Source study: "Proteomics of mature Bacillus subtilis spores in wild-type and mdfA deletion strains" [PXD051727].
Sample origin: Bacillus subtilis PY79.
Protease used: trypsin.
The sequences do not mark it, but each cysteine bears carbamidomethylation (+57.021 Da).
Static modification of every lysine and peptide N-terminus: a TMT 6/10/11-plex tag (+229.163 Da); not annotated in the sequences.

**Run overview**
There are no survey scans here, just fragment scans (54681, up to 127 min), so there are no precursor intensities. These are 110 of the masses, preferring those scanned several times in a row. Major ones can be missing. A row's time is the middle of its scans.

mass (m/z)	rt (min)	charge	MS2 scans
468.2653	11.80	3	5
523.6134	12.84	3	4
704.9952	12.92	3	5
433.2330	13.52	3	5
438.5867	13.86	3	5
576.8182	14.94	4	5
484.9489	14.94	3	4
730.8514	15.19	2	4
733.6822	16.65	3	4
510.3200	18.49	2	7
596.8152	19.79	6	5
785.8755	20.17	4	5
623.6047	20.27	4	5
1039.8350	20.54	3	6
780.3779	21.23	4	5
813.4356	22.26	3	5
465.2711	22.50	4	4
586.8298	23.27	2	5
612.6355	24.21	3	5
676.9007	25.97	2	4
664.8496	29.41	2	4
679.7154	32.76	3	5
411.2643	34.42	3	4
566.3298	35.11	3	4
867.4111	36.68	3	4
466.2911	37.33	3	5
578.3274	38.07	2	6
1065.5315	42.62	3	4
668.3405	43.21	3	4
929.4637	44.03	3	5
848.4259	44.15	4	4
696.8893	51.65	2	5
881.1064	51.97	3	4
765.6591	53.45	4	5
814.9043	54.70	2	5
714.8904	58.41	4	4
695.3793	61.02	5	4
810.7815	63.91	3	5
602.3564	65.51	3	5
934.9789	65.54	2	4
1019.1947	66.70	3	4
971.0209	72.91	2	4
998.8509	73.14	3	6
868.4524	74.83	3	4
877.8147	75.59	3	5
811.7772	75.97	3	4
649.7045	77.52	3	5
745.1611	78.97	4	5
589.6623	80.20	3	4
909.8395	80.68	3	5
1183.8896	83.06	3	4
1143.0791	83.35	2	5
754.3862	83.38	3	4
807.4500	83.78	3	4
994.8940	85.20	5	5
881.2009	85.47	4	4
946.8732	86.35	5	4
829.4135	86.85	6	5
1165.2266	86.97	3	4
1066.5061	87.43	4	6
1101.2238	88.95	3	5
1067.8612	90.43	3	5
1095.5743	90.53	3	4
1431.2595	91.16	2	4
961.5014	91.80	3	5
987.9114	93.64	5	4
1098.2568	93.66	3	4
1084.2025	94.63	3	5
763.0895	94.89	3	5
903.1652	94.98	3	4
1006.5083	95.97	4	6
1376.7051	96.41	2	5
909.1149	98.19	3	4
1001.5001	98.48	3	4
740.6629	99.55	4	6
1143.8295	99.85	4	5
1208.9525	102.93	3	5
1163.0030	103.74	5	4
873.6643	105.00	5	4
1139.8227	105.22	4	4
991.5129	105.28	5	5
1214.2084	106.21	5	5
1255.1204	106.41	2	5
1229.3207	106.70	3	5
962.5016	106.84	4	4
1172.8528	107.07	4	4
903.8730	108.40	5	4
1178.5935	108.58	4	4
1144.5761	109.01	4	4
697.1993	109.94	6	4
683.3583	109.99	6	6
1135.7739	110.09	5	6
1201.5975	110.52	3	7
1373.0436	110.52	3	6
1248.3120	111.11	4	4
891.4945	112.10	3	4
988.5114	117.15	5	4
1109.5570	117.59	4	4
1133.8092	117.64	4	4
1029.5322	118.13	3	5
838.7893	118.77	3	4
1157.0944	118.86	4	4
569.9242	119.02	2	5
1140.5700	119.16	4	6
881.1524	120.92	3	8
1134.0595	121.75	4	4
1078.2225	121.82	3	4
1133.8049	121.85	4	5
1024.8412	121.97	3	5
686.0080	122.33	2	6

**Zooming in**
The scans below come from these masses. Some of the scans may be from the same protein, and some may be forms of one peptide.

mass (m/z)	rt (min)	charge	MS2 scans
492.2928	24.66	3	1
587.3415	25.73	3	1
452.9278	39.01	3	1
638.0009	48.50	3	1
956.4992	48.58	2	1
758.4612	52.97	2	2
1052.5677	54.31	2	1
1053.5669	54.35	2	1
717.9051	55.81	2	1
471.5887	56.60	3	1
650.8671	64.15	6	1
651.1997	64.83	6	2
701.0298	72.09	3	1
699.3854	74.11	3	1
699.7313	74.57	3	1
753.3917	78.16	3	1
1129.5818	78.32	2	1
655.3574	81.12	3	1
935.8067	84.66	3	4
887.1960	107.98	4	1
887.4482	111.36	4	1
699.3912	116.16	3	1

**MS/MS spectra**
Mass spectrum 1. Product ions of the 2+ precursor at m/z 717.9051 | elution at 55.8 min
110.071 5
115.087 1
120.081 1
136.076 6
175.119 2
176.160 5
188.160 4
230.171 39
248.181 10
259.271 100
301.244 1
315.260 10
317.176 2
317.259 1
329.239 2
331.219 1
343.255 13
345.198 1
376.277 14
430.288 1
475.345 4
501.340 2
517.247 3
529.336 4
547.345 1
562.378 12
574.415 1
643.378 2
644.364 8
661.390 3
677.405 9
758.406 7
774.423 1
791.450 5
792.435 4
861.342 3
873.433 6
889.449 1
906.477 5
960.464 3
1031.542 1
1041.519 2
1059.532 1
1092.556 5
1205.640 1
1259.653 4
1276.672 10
Peptide: LWN[Deamidated]NDSVK
Match confidence: 70%
Could also be: LWNN[Deamidated]DSVK 25%
Positional isomers that this scan does not fully resolve.
Source protein: Methylthioribose kinase (mtnK, O31663)
Fragment assignments for the first candidate: y1 = 376.277, y2 = 475.345, y3 = 562.378, y4 = 677.405, y5 = 791.450, y6 = 906.477, y7 = 1092.556, b1 = 343.255, b2 = 529.336, b3 = 644.364, b4 = 758.406, b5 = 873.433, b6 = 960.464, b7 = 1059.532, y5-NH3 = 774.423, y6-NH3 = 889.449, b7-H2O = 1041.519, a1 = 315.260, a2 = 501.340, a7 = 1031.542, whole tag = 230.171

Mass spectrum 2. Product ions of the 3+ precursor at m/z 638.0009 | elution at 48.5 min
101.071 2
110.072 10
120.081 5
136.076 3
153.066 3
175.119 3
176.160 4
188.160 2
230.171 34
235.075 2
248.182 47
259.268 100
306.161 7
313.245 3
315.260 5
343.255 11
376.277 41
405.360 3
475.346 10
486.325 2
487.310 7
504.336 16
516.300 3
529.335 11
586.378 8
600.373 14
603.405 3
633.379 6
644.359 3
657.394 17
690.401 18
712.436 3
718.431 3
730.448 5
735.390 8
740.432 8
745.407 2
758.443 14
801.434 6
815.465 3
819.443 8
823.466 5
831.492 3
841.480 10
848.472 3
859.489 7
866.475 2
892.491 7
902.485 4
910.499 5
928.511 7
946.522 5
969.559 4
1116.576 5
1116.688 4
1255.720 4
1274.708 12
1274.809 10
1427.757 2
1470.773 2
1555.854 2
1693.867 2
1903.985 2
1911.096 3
Peptide: LWAGTTSM[Oxidation]EGEQK
Match confidence: 99%
Could also be: -
Source protein: Putative sugar lactone lactonase YvrE (yvrE, O34940)
Fragment assignments: y1 = 376.277, y2 = 504.336, y3 = 633.379, y4 = 690.401, y5 = 819.443, b1 = 343.255, b2 = 529.335, b3 = 600.373, b4 = 657.394, b5 = 758.443, b6 = 859.489, b7 = 946.522, y2-H2O = 486.325, y2-NH3 = 487.310, y5-H2O = 801.434, y6-CH4SO = 902.485, b5-H2O = 740.432, b6-H2O = 841.480, b7-H2O = 928.511, a1 = 315.260, a5 = 730.448, a6 = 831.492, immonium Q = 101.071, whole tag = 230.171

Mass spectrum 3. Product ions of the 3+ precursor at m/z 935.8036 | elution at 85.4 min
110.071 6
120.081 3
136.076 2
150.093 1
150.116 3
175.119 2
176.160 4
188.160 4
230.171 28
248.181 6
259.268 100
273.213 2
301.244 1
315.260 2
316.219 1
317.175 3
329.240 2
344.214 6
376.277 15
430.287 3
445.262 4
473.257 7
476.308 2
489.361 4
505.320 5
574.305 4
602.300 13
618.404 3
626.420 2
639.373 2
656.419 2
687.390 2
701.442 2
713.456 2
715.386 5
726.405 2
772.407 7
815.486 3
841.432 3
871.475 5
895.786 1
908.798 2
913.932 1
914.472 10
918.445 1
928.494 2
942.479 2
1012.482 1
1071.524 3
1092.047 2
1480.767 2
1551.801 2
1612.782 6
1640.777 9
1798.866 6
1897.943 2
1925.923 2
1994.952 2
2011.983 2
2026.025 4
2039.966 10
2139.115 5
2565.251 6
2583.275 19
Peptide: VFYSDTEM[Oxidation]AVTVM[Oxidation]EDLSHLK
Match confidence: 90%
Could also be: -
Source protein: Methylthioribose kinase (mtnK, O31663)
Fragment assignments: y1 = 376.277, y2 = 489.361, y3 = 626.420, y4 = 713.456, b1 = 329.240, b2 = 476.308, b3 = 639.373, b4 = 726.405, b5 = 841.432, b6 = 942.479, b7 = 1071.524, a1 = 301.244, prec-CH4SO^3 = 914.472, immonium H = 110.071, immonium F = 120.081, immonium Y = 136.076, whole tag = 230.171

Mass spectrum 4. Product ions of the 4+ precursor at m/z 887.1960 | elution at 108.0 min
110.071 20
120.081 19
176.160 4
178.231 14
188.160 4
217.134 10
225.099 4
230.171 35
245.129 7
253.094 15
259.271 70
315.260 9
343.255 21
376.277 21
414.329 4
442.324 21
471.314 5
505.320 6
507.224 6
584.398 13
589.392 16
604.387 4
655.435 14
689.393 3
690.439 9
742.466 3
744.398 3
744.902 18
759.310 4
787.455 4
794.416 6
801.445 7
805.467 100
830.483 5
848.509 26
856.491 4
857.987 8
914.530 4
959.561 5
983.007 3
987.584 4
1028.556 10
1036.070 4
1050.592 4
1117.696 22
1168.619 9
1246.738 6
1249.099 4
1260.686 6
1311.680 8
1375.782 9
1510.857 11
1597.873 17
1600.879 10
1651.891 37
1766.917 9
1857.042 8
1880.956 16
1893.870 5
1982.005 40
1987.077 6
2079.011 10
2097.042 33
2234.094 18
Peptide: LVFTDPFFDHDTNDFEEELRPFVEK with an M+1 precursor
Match confidence: 90%
Could also be: LVFTDPFFDHDTN[Deamidated]DFEEELRPFVEK 10%
Deamidation and a 13C precursor both add about 1 Da.
Source protein: Methylthioribose kinase (mtnK, O31663)
Fragment assignments for the first candidate: y1 = 376.277, y2 = 505.320, y3 = 604.387, y5 = 848.509, y7 = 1117.696, y8 = 1246.738, y9 = 1375.782, y11 = 1651.891, y12 = 1766.917, y13 = 1880.956, y14 = 1982.005, y15 = 2097.042, y16 = 2234.094, b1 = 343.255, b2 = 442.324, b3 = 589.392, b4 = 690.439, b5 = 805.467, b9 = 1311.680, y6-NH3 = 987.584, y10-NH3^2 = 744.398, y15-H2O = 2079.011, b5-H2O = 787.455, a1 = 315.260, a2 = 414.329, internal PF-CO = 217.134, internal DH-CO = 225.099, internal PF = 245.129, internal DH = 253.094, internal DPFF = 507.224, internal PFFDHD = 759.310, immonium H = 110.071, immonium F = 120.081, whole tag = 230.171, y10-NH3^2 M+1 = 744.902

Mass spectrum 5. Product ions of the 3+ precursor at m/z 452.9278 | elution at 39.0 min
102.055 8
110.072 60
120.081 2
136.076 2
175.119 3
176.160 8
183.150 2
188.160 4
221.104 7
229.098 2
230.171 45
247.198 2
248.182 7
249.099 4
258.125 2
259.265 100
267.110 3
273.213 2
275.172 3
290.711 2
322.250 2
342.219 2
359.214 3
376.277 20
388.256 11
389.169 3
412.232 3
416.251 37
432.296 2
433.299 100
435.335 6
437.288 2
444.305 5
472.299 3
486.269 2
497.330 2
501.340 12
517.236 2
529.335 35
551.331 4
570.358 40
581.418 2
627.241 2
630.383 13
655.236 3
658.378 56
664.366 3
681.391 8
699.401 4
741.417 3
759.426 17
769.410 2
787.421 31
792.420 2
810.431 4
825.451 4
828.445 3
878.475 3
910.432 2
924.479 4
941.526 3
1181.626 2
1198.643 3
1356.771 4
Peptide: WLEEHGK
Match confidence: 99%
Could also be: -
Source protein: Uncharacterized protein YusI (yusI, O32175)
Fragment assignments: y1 = 376.277, y2 = 433.299, y3 = 570.358, y4 = 699.401, y5 = 828.445, y6 = 941.526, b1 = 416.251, b2 = 529.335, b3 = 658.378, b4 = 787.421, b5 = 924.479, y4-H2O = 681.391, y5-H2O = 810.431, b4-H2O = 769.410, a1 = 388.256, a2 = 501.340, a3 = 630.383, a4 = 759.426, prec = 1356.771, internal EH-H2O = 249.099, internal EH = 267.110, immonium E = 102.055, immonium H = 110.072, whole tag = 230.171

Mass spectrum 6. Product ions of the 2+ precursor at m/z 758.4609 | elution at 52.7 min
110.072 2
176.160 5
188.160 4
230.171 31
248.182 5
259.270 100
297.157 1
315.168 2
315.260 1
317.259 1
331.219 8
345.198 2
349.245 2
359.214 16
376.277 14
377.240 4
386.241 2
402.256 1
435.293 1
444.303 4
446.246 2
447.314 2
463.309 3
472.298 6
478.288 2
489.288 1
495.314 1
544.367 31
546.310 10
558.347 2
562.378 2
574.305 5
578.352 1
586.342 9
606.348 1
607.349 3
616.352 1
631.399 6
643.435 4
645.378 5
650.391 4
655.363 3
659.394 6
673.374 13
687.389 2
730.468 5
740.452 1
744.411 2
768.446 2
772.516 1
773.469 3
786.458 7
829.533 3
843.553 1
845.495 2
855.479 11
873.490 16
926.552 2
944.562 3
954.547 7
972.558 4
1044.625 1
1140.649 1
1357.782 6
Peptide: EINSISVPAK
Match confidence: 99%
Could also be: -
Source protein: Putative sugar lactone lactonase YvrE (yvrE, O34940)
Fragment assignments: y1 = 376.277, y2 = 447.314, y3 = 544.367, y4 = 643.435, y5 = 730.468, y6 = 843.553, y8 = 1044.625, b1 = 359.214, b2 = 472.298, b3 = 586.342, b4 = 673.374, b5 = 786.458, b6 = 873.490, b7 = 972.558, b9 = 1140.649, b4-H2O = 655.363, b5-H2O = 768.446, b6-H2O = 855.479, b7-H2O = 954.547, a1 = 331.219, a2 = 444.303, a3 = 558.347, a4 = 645.378, a6 = 845.495, a7 = 944.562, internal INS-H2O = 297.157, internal INS = 315.168, whole tag = 230.171
Likely also present: DTQIGPLVSK (2+), giving b2 = 446.246, y2 = 463.309, y3 = 562.378, b3 = 574.305, b4 = 687.389, b5 = 744.411, y5 = 772.516, y6 = 829.533

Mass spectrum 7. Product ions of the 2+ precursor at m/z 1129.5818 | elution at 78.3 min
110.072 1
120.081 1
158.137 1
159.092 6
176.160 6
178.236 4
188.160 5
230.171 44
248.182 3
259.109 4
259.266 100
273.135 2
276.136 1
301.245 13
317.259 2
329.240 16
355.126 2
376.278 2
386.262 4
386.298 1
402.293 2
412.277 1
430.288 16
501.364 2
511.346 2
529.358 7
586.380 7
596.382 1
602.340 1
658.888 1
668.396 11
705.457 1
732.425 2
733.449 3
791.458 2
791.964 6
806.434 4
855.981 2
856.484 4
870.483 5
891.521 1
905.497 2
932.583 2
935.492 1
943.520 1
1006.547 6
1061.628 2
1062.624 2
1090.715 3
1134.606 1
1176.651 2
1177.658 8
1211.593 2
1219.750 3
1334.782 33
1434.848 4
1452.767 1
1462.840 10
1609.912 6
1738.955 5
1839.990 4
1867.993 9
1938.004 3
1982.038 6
Peptide: VTVGFKEDQFEENWA with an M+1 precursor
Match confidence: 99%
Could also be: -
Source protein: Uncharacterized protein YusI (yusI, O32175)
Fragment assignments: y2 = 276.136, b1 = 329.240, b2 = 430.288, b3 = 529.358, b4 = 586.380, b5 = 733.449, b6 = 1090.715, b7 = 1219.750, b8 = 1334.782, b9 = 1462.840, b10 = 1609.912, b11 = 1738.955, b12 = 1867.993, b13 = 1982.038, b2-H2O = 412.277, b3-H2O = 511.346, b8-H2O^2 = 658.888, a1 = 301.245, a2 = 402.293, a3 = 501.364, a5 = 705.457, a9 = 1434.848, a12 = 1839.990, internal KED = 602.340, immonium F = 120.081, immonium W = 159.092, whole tag = 230.171

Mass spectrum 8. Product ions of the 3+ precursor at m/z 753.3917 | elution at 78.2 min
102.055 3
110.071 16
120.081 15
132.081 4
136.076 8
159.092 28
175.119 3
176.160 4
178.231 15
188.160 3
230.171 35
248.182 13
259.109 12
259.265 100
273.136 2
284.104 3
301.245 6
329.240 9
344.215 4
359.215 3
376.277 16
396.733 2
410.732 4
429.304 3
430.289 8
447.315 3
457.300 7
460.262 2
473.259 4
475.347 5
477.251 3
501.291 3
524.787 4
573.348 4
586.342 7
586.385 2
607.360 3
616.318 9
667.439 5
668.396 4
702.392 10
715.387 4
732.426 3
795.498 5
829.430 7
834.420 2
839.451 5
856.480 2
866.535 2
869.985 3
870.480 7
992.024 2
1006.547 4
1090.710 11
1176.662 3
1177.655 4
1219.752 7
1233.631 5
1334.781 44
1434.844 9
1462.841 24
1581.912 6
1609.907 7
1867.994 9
Peptide: VTVGFKEDQFEENWA with an M+1 precursor
Match confidence: 95%
Could also be: -
Source protein: Uncharacterized protein YusI (yusI, O32175)
Fragment assignments: b1 = 329.240, b2 = 430.289, b4 = 586.385, b6 = 1090.710, b7 = 1219.752, b8 = 1334.781, b9 = 1462.841, b10 = 1609.907, b11^2 = 869.985, b12 = 1867.994, a1 = 301.245, a9 = 1434.844, a10 = 1581.912, immonium E = 102.055, immonium F = 120.081, immonium W = 159.092, whole tag = 230.171, b11^2 M+1 = 870.480

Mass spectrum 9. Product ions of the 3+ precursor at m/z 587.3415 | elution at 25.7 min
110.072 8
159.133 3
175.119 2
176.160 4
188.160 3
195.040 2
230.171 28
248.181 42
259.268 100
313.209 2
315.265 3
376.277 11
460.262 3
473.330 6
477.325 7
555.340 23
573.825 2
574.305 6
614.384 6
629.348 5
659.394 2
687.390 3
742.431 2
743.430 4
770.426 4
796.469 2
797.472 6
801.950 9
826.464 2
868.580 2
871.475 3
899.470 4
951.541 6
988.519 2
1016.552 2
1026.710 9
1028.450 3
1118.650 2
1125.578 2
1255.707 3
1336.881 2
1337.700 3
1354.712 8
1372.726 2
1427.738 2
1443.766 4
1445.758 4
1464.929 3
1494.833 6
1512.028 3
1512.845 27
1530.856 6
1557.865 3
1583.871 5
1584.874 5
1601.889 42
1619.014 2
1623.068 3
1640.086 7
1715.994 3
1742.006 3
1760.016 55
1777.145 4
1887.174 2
Peptide: unidentified

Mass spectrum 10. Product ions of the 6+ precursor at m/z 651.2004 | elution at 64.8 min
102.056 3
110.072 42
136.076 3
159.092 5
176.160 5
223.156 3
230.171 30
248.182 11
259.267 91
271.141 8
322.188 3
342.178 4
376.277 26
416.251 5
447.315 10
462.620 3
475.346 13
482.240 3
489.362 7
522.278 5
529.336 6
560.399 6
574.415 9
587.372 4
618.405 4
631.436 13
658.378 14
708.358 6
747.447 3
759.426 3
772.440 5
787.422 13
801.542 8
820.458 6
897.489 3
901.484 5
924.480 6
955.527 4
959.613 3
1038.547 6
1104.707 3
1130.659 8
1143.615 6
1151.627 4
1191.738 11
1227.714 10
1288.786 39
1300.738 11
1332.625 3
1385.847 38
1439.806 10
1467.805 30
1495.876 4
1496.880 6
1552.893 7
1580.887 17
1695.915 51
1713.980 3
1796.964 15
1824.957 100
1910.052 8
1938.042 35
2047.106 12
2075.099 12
Peptide: WLEEHGKEIN[Deamidated]EIHIAEQPPSKEELK with an M+1 precursor
Match confidence: 85%
Could also be: -
Source protein: Uncharacterized protein YusI (yusI, O32175)
Fragment assignments: y1 = 376.277, y2 = 489.362, y3 = 618.405, y4 = 747.447, y5 = 1104.707, y6 = 1191.738, y7 = 1288.786, y8 = 1385.847, y8^3 = 462.620, y11 = 1713.980, b1 = 416.251, b2 = 529.336, b3 = 658.378, b4 = 787.422, b5 = 924.480, b8 = 1467.805, b9 = 1580.887, b10 = 1695.915, b11 = 1824.957, b12 = 1938.042, b13 = 2075.099, y6-H2O^2 = 587.372, y9-NH3 = 1496.880, a4 = 759.426, a8 = 1439.806, a9 = 1552.893, a11 = 1796.964, a12 = 1910.052, a13 = 2047.106, internal HIA = 322.188, internal PPSKEE = 897.489, immonium E = 102.056, immonium H = 110.072, immonium W = 159.092, whole tag = 230.171

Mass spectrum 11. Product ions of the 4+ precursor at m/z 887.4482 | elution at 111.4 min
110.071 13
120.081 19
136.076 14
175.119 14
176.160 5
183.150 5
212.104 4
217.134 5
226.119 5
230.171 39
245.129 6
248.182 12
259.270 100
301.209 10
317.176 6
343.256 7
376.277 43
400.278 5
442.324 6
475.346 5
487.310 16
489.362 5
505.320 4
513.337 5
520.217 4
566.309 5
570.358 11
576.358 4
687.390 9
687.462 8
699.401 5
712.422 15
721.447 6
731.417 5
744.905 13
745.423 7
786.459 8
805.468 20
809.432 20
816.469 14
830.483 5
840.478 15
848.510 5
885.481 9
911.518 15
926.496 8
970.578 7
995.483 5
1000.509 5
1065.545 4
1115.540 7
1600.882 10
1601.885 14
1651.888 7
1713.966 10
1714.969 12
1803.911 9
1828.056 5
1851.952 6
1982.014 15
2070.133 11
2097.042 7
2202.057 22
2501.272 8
Peptide: LVFTDPFFDHDTNDFEEELRPFVEK with an M+2 precursor
Match confidence: 90%
Could also be: -
Source protein: Methylthioribose kinase (mtnK, O31663)
Fragment assignments: y1 = 376.277, y2 = 505.320, y5 = 848.510, y11 = 1651.888, y14 = 1982.014, y15 = 2097.042, b1 = 343.256, b2 = 442.324, b5 = 805.468, y2-H2O = 487.310, immonium H = 110.071, immonium F = 120.081, whole tag = 230.171

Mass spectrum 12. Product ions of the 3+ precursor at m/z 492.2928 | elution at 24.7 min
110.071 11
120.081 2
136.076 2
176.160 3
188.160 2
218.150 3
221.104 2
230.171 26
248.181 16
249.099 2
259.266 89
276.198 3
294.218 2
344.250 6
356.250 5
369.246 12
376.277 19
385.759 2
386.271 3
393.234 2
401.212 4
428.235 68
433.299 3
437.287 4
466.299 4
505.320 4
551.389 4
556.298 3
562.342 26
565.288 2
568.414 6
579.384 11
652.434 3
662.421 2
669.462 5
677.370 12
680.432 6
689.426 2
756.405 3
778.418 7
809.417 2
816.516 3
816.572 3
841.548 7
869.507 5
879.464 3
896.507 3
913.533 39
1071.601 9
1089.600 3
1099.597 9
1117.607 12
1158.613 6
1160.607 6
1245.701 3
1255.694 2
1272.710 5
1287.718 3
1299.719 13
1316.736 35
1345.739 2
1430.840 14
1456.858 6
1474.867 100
Peptide: RPLTTDGEK
Match confidence: 99%
Could also be: -
Source protein: Uncharacterized protein YusI (yusI, O32175)
Fragment assignments: y1 = 376.277, y2 = 505.320, y3 = 562.342, y4 = 677.370, y5 = 778.418, y6 = 879.464, y8 = 1089.600, b1 = 386.271, b6 = 913.533, b8 = 1099.597, y8-H2O = 1071.601, b2-NH3 = 466.299, b3-NH3 = 579.384, b4-NH3 = 680.432, b6-NH3 = 896.507, a3 = 568.414, prec = 1474.867, whole tag = 230.171

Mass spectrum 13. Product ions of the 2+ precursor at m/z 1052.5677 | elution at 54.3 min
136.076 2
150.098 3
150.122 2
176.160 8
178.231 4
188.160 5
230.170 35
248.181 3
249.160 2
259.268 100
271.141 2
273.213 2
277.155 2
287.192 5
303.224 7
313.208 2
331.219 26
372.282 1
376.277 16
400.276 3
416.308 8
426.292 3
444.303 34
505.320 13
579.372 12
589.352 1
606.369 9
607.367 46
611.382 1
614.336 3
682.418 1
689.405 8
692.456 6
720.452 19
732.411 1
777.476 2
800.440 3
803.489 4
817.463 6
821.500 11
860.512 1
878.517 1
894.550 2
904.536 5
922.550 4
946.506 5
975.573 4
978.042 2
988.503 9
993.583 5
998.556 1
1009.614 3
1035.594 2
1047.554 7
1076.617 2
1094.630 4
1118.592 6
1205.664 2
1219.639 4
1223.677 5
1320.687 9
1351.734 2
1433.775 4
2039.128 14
Peptide: TLYITTATEQM[Oxidation]TEK
Match confidence: 99%
Could also be: -
Source protein: Putative sugar lactone lactonase YvrE (yvrE, O34940)
Fragment assignments: y1 = 376.277, y2 = 505.320, y3 = 606.369, b1 = 331.219, b2 = 444.303, b3 = 607.367, b4 = 720.452, b5 = 821.500, b6 = 922.550, b7 = 993.583, b8 = 1094.630, b9 = 1223.677, b10 = 1351.734, y4-CH4SO = 689.405, y5-CH4SO = 817.463, y6-CH4SO = 946.506, y7-CH4SO = 1047.554, y8-CH4SO = 1118.592, y9-CH4SO = 1219.639, y10-CH4SO = 1320.687, y11-CH4SO = 1433.775, b2-H2O = 426.292, b3-H2O = 589.352, b5-H2O = 803.489, b6-H2O = 904.536, b7-H2O = 975.573, b8-H2O = 1076.617, b9-H2O = 1205.664, a1 = 303.224, a2 = 416.308, a3 = 579.372, a4 = 692.456, a6 = 894.550, internal LY-CO = 249.160, internal LY = 277.155, immonium Y = 136.076, whole tag = 230.170

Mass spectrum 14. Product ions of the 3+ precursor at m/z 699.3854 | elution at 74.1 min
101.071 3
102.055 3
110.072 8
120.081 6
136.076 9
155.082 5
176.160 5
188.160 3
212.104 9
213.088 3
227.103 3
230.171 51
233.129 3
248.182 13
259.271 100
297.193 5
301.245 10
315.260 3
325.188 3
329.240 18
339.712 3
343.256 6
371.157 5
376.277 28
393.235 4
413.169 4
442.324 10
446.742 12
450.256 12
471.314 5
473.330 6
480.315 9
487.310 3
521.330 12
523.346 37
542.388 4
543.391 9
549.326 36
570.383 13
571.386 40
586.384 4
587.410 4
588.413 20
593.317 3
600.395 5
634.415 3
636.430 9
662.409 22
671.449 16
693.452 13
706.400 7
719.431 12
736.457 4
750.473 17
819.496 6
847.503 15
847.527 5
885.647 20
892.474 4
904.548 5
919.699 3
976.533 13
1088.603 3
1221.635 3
Peptide: YGVIGQETN[Deamidated]GPGGLFK
Match confidence: 95%
Could also be: -
Source protein: Probable 6-phospho-beta-glucosidase (licH, P46320)
Fragment assignments: y1 = 376.277, y2 = 523.346, y3 = 636.430, y4 = 693.452, y5 = 750.473, y6 = 847.527, y7 = 904.548, b1 = 393.235, b2 = 450.256, b3 = 549.326, b4 = 662.409, b5 = 719.431, b7 = 976.533, a3 = 521.330, a4 = 634.415, internal GPG = 212.104, internal PGGL = 325.188, internal TN[Deamidated]GP = 371.157, immonium Q = 101.071, immonium E = 102.055, immonium F = 120.081, immonium Y = 136.076, whole tag = 230.171

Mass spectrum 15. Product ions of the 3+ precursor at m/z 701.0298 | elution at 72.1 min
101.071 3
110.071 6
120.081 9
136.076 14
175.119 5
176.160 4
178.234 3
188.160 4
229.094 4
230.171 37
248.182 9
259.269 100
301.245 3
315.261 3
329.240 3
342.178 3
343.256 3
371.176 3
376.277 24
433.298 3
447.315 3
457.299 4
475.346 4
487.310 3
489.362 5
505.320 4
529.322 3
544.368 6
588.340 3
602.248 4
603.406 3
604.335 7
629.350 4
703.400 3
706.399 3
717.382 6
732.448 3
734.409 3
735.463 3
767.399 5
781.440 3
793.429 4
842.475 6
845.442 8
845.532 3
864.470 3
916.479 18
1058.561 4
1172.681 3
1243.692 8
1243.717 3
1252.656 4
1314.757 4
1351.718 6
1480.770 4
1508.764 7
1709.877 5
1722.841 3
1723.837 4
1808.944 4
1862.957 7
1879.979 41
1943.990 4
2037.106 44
Peptide: NLM[Oxidation]YYIDTPTQEIVR
Match confidence: 90%
Could also be: -
Source protein: Putative sugar lactone lactonase YvrE (yvrE, O34940)
Fragment assignments: y1 = 175.119, y7 = 842.475, y9 = 1058.561, b2 = 457.299, b3 = 604.335, b4 = 767.399, b4-CH4SO = 703.400, immonium Q = 101.071, immonium Y = 136.076, whole tag = 230.171

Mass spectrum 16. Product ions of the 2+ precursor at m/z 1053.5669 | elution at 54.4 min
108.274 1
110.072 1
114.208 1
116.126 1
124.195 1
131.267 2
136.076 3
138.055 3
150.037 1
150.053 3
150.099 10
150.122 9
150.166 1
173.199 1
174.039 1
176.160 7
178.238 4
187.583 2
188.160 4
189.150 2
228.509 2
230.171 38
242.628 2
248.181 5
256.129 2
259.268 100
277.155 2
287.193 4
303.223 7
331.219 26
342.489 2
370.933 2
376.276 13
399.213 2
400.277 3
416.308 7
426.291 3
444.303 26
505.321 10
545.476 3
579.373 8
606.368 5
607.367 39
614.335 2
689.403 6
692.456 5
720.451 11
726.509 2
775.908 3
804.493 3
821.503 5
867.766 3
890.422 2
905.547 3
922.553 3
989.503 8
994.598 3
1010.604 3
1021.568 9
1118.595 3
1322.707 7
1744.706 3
Peptide: TLYITTATEQM[Oxidation]TEK with an M+2 precursor
Match confidence: 98%
Could also be: -
Source protein: Putative sugar lactone lactonase YvrE (yvrE, O34940)
Fragment assignments: y1 = 376.276, y2 = 505.321, y3 = 606.368, b1 = 331.219, b2 = 444.303, b3 = 607.367, b4 = 720.451, b5 = 821.503, b6 = 922.553, y4-CH4SO = 689.403, y8-CH4SO = 1118.595, b2-H2O = 426.291, a1 = 303.223, a2 = 416.308, a3 = 579.373, a4 = 692.456, immonium Y = 136.076, whole tag = 230.171

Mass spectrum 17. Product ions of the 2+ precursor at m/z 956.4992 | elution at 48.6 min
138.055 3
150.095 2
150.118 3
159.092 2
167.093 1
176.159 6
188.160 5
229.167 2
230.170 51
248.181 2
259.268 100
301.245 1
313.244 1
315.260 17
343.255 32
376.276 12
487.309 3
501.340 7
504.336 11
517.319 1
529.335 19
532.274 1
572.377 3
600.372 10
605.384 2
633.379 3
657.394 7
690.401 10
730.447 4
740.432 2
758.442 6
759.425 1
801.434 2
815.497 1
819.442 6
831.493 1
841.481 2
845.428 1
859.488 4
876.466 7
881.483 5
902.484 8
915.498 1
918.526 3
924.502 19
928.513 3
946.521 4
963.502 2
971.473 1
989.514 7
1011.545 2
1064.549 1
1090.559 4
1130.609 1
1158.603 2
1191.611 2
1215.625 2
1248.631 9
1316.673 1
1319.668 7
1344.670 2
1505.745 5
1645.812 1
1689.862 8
Same neutral mass as scan 2, at another charge and at about the same time. The peaks in common include scan 2's b5, b6, b7, y1, y2, y3, y4 and y5.
Peptide: LWAGTTSM[Oxidation]EGEQK
Match confidence: 99%
Could also be: -
Source protein: Putative sugar lactone lactonase YvrE (yvrE, O34940)
Fragment assignments: y1 = 376.276, y2 = 504.336, y3 = 633.379, y4 = 690.401, y5 = 819.442, b1 = 343.255, b2 = 529.335, b3 = 600.372, b4 = 657.394, b5 = 758.442, b6 = 859.488, b7 = 946.521, y2-NH3 = 487.309, y5-H2O = 801.434, y6-CH4SO = 902.484, y7-CH4SO = 989.514, y8-CH4SO = 1090.559, y9-CH4SO = 1191.611, y10-CH4SO = 1248.631, y11-CH4SO = 1319.668, y12-CH4SO = 1505.745, b5-H2O = 740.432, b6-H2O = 841.481, b7-H2O = 928.513, b9-CH4SO = 1158.603, b10-CH4SO = 1215.625, b11-CH4SO = 1344.670, a1 = 315.260, a2 = 501.340, a3 = 572.377, a5 = 730.447, a6 = 831.493, a7 = 918.526, prec-CH4SO^2 = 924.502, immonium W = 159.092, whole tag = 230.170

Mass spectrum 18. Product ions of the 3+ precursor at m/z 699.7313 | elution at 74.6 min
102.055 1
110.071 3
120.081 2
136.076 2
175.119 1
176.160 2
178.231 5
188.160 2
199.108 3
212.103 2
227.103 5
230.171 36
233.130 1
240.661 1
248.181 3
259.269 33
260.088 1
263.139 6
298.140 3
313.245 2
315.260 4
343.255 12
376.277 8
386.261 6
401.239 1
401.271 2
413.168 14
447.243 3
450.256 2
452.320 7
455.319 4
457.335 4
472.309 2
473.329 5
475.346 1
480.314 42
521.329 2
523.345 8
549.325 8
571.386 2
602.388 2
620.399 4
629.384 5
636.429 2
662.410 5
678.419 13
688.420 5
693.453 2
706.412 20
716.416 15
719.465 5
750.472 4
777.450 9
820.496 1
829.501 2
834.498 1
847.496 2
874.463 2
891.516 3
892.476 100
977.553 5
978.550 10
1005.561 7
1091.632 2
Peptide: YGVIGQETNGPGGLFK with an M+2 precursor
Match confidence: 75%
Could also be: YGVIGQETN[Deamidated]GPGGLFK with an M+1 precursor 15%
Deamidation and a 13C precursor both add about 1 Da.
Source protein: Probable 6-phospho-beta-glucosidase (licH, P46320)
Fragment assignments for the first candidate: y1 = 376.277, y2 = 523.345, y3 = 636.429, y4 = 693.453, y5 = 750.472, b2 = 450.256, b3 = 549.325, b4 = 662.410, b6 = 847.496, a3 = 521.329, immonium E = 102.055, immonium F = 120.081, immonium Y = 136.076, whole tag = 230.171

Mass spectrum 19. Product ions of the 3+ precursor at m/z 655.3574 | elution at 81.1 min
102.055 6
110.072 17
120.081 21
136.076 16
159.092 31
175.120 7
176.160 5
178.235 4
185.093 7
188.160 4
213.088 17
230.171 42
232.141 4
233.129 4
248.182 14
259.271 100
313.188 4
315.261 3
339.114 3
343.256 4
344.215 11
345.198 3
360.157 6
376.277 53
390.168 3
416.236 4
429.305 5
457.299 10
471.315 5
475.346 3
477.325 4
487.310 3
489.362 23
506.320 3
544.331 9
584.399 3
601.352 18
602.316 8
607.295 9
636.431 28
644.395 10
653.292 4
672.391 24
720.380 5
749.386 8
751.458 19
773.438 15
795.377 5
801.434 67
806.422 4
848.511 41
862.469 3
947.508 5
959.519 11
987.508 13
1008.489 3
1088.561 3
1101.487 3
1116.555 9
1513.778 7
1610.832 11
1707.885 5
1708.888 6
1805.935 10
Peptide: NISGAEWEPDFLK
Match confidence: 99%
Could also be: -
Source protein: Probable 6-phospho-beta-glucosidase (licH, P46320)
Fragment assignments: y1 = 376.277, y2 = 489.362, y3 = 636.431, y4 = 751.458, y5 = 848.511, b1 = 344.215, b2 = 457.299, b3 = 544.331, b4 = 601.352, b5 = 672.391, b6 = 801.434, b7 = 987.508, b8 = 1116.555, a2 = 429.305, a5 = 644.395, a6 = 773.438, a7 = 959.519, a8 = 1088.561, internal PD-CO = 185.093, internal PD = 213.088, internal PDF = 360.157, immonium E = 102.055, immonium F = 120.081, immonium W = 159.092, whole tag = 230.171

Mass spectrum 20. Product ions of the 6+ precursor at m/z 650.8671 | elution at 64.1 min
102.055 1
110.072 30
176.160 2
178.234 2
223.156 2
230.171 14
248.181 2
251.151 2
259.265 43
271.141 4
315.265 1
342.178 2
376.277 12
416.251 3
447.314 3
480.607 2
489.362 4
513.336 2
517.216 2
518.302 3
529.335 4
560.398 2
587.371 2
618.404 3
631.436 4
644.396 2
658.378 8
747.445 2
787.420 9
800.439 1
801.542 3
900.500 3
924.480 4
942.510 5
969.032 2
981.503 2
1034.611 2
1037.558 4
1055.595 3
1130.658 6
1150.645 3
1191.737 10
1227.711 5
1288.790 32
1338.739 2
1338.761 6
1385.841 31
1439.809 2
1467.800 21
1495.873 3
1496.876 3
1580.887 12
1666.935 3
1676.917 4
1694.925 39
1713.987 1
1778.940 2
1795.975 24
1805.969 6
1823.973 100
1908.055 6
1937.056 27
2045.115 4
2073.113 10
Compared with scan 5, this peptide measures about 2543.40 Da heavier. Recurring here: scan 5's b1, b2, b3, b4, b5 and y1.
Peptide: WLEEHGKEINEIHIAEQPPSKEELK
Match confidence: 99%
Could also be: -
Source protein: Uncharacterized protein YusI (yusI, O32175)
Fragment assignments: y1 = 376.277, y2 = 489.362, y3 = 618.404, y4 = 747.445, y6 = 1191.737, y7 = 1288.790, y8 = 1385.841, y11 = 1713.987, b1 = 416.251, b2 = 529.335, b3 = 658.378, b4 = 787.420, b5 = 924.480, b6 = 981.503, b7 = 1338.761, b8 = 1467.800, b9 = 1580.887, b10 = 1694.925, b11 = 1823.973, b12 = 1937.056, b12^2 = 969.032, b13^2 = 1037.558, y6-H2O^2 = 587.371, y9-NH3 = 1496.876, b10-H2O = 1676.917, b11-H2O = 1805.969, a8 = 1439.809, a10 = 1666.935, a11 = 1795.975, internal IH-CO = 223.156, internal IH = 251.151, internal PSKEE = 800.439, immonium E = 102.055, immonium H = 110.072, whole tag = 230.171

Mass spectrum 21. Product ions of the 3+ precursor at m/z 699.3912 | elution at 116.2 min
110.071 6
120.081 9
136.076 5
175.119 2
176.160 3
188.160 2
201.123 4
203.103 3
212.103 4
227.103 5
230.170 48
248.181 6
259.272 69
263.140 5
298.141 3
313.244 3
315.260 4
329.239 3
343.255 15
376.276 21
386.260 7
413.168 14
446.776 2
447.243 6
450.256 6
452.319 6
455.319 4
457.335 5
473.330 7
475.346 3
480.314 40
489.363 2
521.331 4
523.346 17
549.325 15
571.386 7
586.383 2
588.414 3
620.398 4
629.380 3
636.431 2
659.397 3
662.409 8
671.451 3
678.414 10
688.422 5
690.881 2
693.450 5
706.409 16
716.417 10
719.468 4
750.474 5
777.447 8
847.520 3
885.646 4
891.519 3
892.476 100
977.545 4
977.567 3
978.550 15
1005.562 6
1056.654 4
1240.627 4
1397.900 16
Peptide: YGVIGQETNGPGGLFK with an M+1 precursor
Match confidence: 75%
Could also be: YGVIGQETN[Deamidated]GPGGLFK 20%
Deamidation and a 13C precursor both add about 1 Da.
Source protein: Probable 6-phospho-beta-glucosidase (licH, P46320)
Fragment assignments for the first candidate: y1 = 376.276, y2 = 523.346, y3 = 636.431, y4 = 693.450, y5 = 750.474, y6 = 847.520, b2 = 450.256, b3 = 549.325, b4 = 662.409, a3 = 521.331, immonium F = 120.081, immonium Y = 136.076, whole tag = 230.170

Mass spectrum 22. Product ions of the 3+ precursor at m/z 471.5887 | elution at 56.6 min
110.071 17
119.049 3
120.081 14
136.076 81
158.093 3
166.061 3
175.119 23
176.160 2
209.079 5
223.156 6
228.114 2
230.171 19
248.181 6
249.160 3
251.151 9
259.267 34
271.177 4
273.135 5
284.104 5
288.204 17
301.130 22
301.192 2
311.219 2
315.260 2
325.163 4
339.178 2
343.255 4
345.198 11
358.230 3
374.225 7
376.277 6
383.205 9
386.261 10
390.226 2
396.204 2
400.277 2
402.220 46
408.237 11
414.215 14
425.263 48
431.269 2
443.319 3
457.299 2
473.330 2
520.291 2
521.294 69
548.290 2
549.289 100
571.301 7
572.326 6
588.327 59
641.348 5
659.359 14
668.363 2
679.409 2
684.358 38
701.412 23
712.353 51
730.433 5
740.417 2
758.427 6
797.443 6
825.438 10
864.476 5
Peptide: DGFYLYHLR
Match confidence: 99%
Could also be: -
Source protein: Putative sugar lactone lactonase YvrE (yvrE, O34940)
Fragment assignments: y1 = 175.119, y2 = 288.204, y3 = 425.263, y4 = 588.327, y5 = 701.412, y6 = 864.476, b1 = 345.198, b2 = 402.220, b3 = 549.289, b4 = 712.353, b5 = 825.438, y1-NH3 = 158.093, y2-NH3 = 271.177, y3-NH3 = 408.237, y4-NH3 = 571.301, a2 = 374.225, a3 = 521.294, a4 = 684.358, a5 = 797.443, internal HL-CO = 223.156, internal HL = 251.151, internal YH-CO = 273.135, internal YH = 301.130, internal LYH = 414.215, immonium H = 110.071, immonium F = 120.081, immonium Y = 136.076, whole tag = 230.171

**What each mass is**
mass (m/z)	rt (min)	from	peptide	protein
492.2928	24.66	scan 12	RPLTTDGEK	yusI
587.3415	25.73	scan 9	unknown	-
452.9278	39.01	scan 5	WLEEHGK	yusI
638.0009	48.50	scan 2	LWAGTTSM[Oxidation]EGEQK	yvrE
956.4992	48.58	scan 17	LWAGTTSM[Oxidation]EGEQK	yvrE
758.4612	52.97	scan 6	EINSISVPAK	yvrE
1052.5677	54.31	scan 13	TLYITTATEQM[Oxidation]TEK	yvrE
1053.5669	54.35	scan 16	TLYITTATEQM[Oxidation]TEK with an M+2 precursor	yvrE
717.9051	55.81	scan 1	LWN[Deamidated]NDSVK (site uncertain)	mtnK
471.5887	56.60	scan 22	DGFYLYHLR	yvrE
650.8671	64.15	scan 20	WLEEHGKEINEIHIAEQPPSKEELK	yusI
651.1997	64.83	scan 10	WLEEHGKEIN[Deamidated]EIHIAEQPPSKEELK with an M+1 precursor	yusI
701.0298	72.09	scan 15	NLM[Oxidation]YYIDTPTQEIVR	yvrE
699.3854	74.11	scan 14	YGVIGQETN[Deamidated]GPGGLFK	licH
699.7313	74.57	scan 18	YGVIGQETNGPGGLFK with an M+2 precursor (uncertain)	licH
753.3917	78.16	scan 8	VTVGFKEDQFEENWA with an M+1 precursor	yusI
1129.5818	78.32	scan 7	VTVGFKEDQFEENWA with an M+1 precursor	yusI
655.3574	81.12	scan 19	NISGAEWEPDFLK	licH
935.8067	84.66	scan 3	VFYSDTEM[Oxidation]AVTVM[Oxidation]EDLSHLK	mtnK
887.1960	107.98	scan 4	LVFTDPFFDHDTNDFEEELRPFVEK with an M+1 precursor	mtnK
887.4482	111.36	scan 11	LVFTDPFFDHDTNDFEEELRPFVEK with an M+2 precursor	mtnK
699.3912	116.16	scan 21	YGVIGQETNGPGGLFK with an M+1 precursor (uncertain)	licH

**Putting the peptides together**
- Scans 1, 3, 4 and 11: 3 peptides of Methylthioribose kinase (mtnK, O31663). These scans cover residues 102-121 and 180-212 of its 397 residues.
- Scans 2, 6, 13, 15, 16, 17 and 22: 5 peptides of Putative sugar lactone lactonase YvrE (yvrE, O34940). These scans cover residues 72-80, 110-122, 155-169, 226-235 and 249-262 of its 292 residues.
- Scans 5, 7, 8, 10, 12 and 20: 4 peptides of Uncharacterized protein YusI (yusI, O32175). These scans cover residues 20-44 and 95-118 of its 118 residues.
- Scans 14, 18, 19 and 21: 2 peptides of Probable 6-phospho-beta-glucosidase (licH, P46320). These scans cover residues 106-121 and 235-247 of its 442 residues.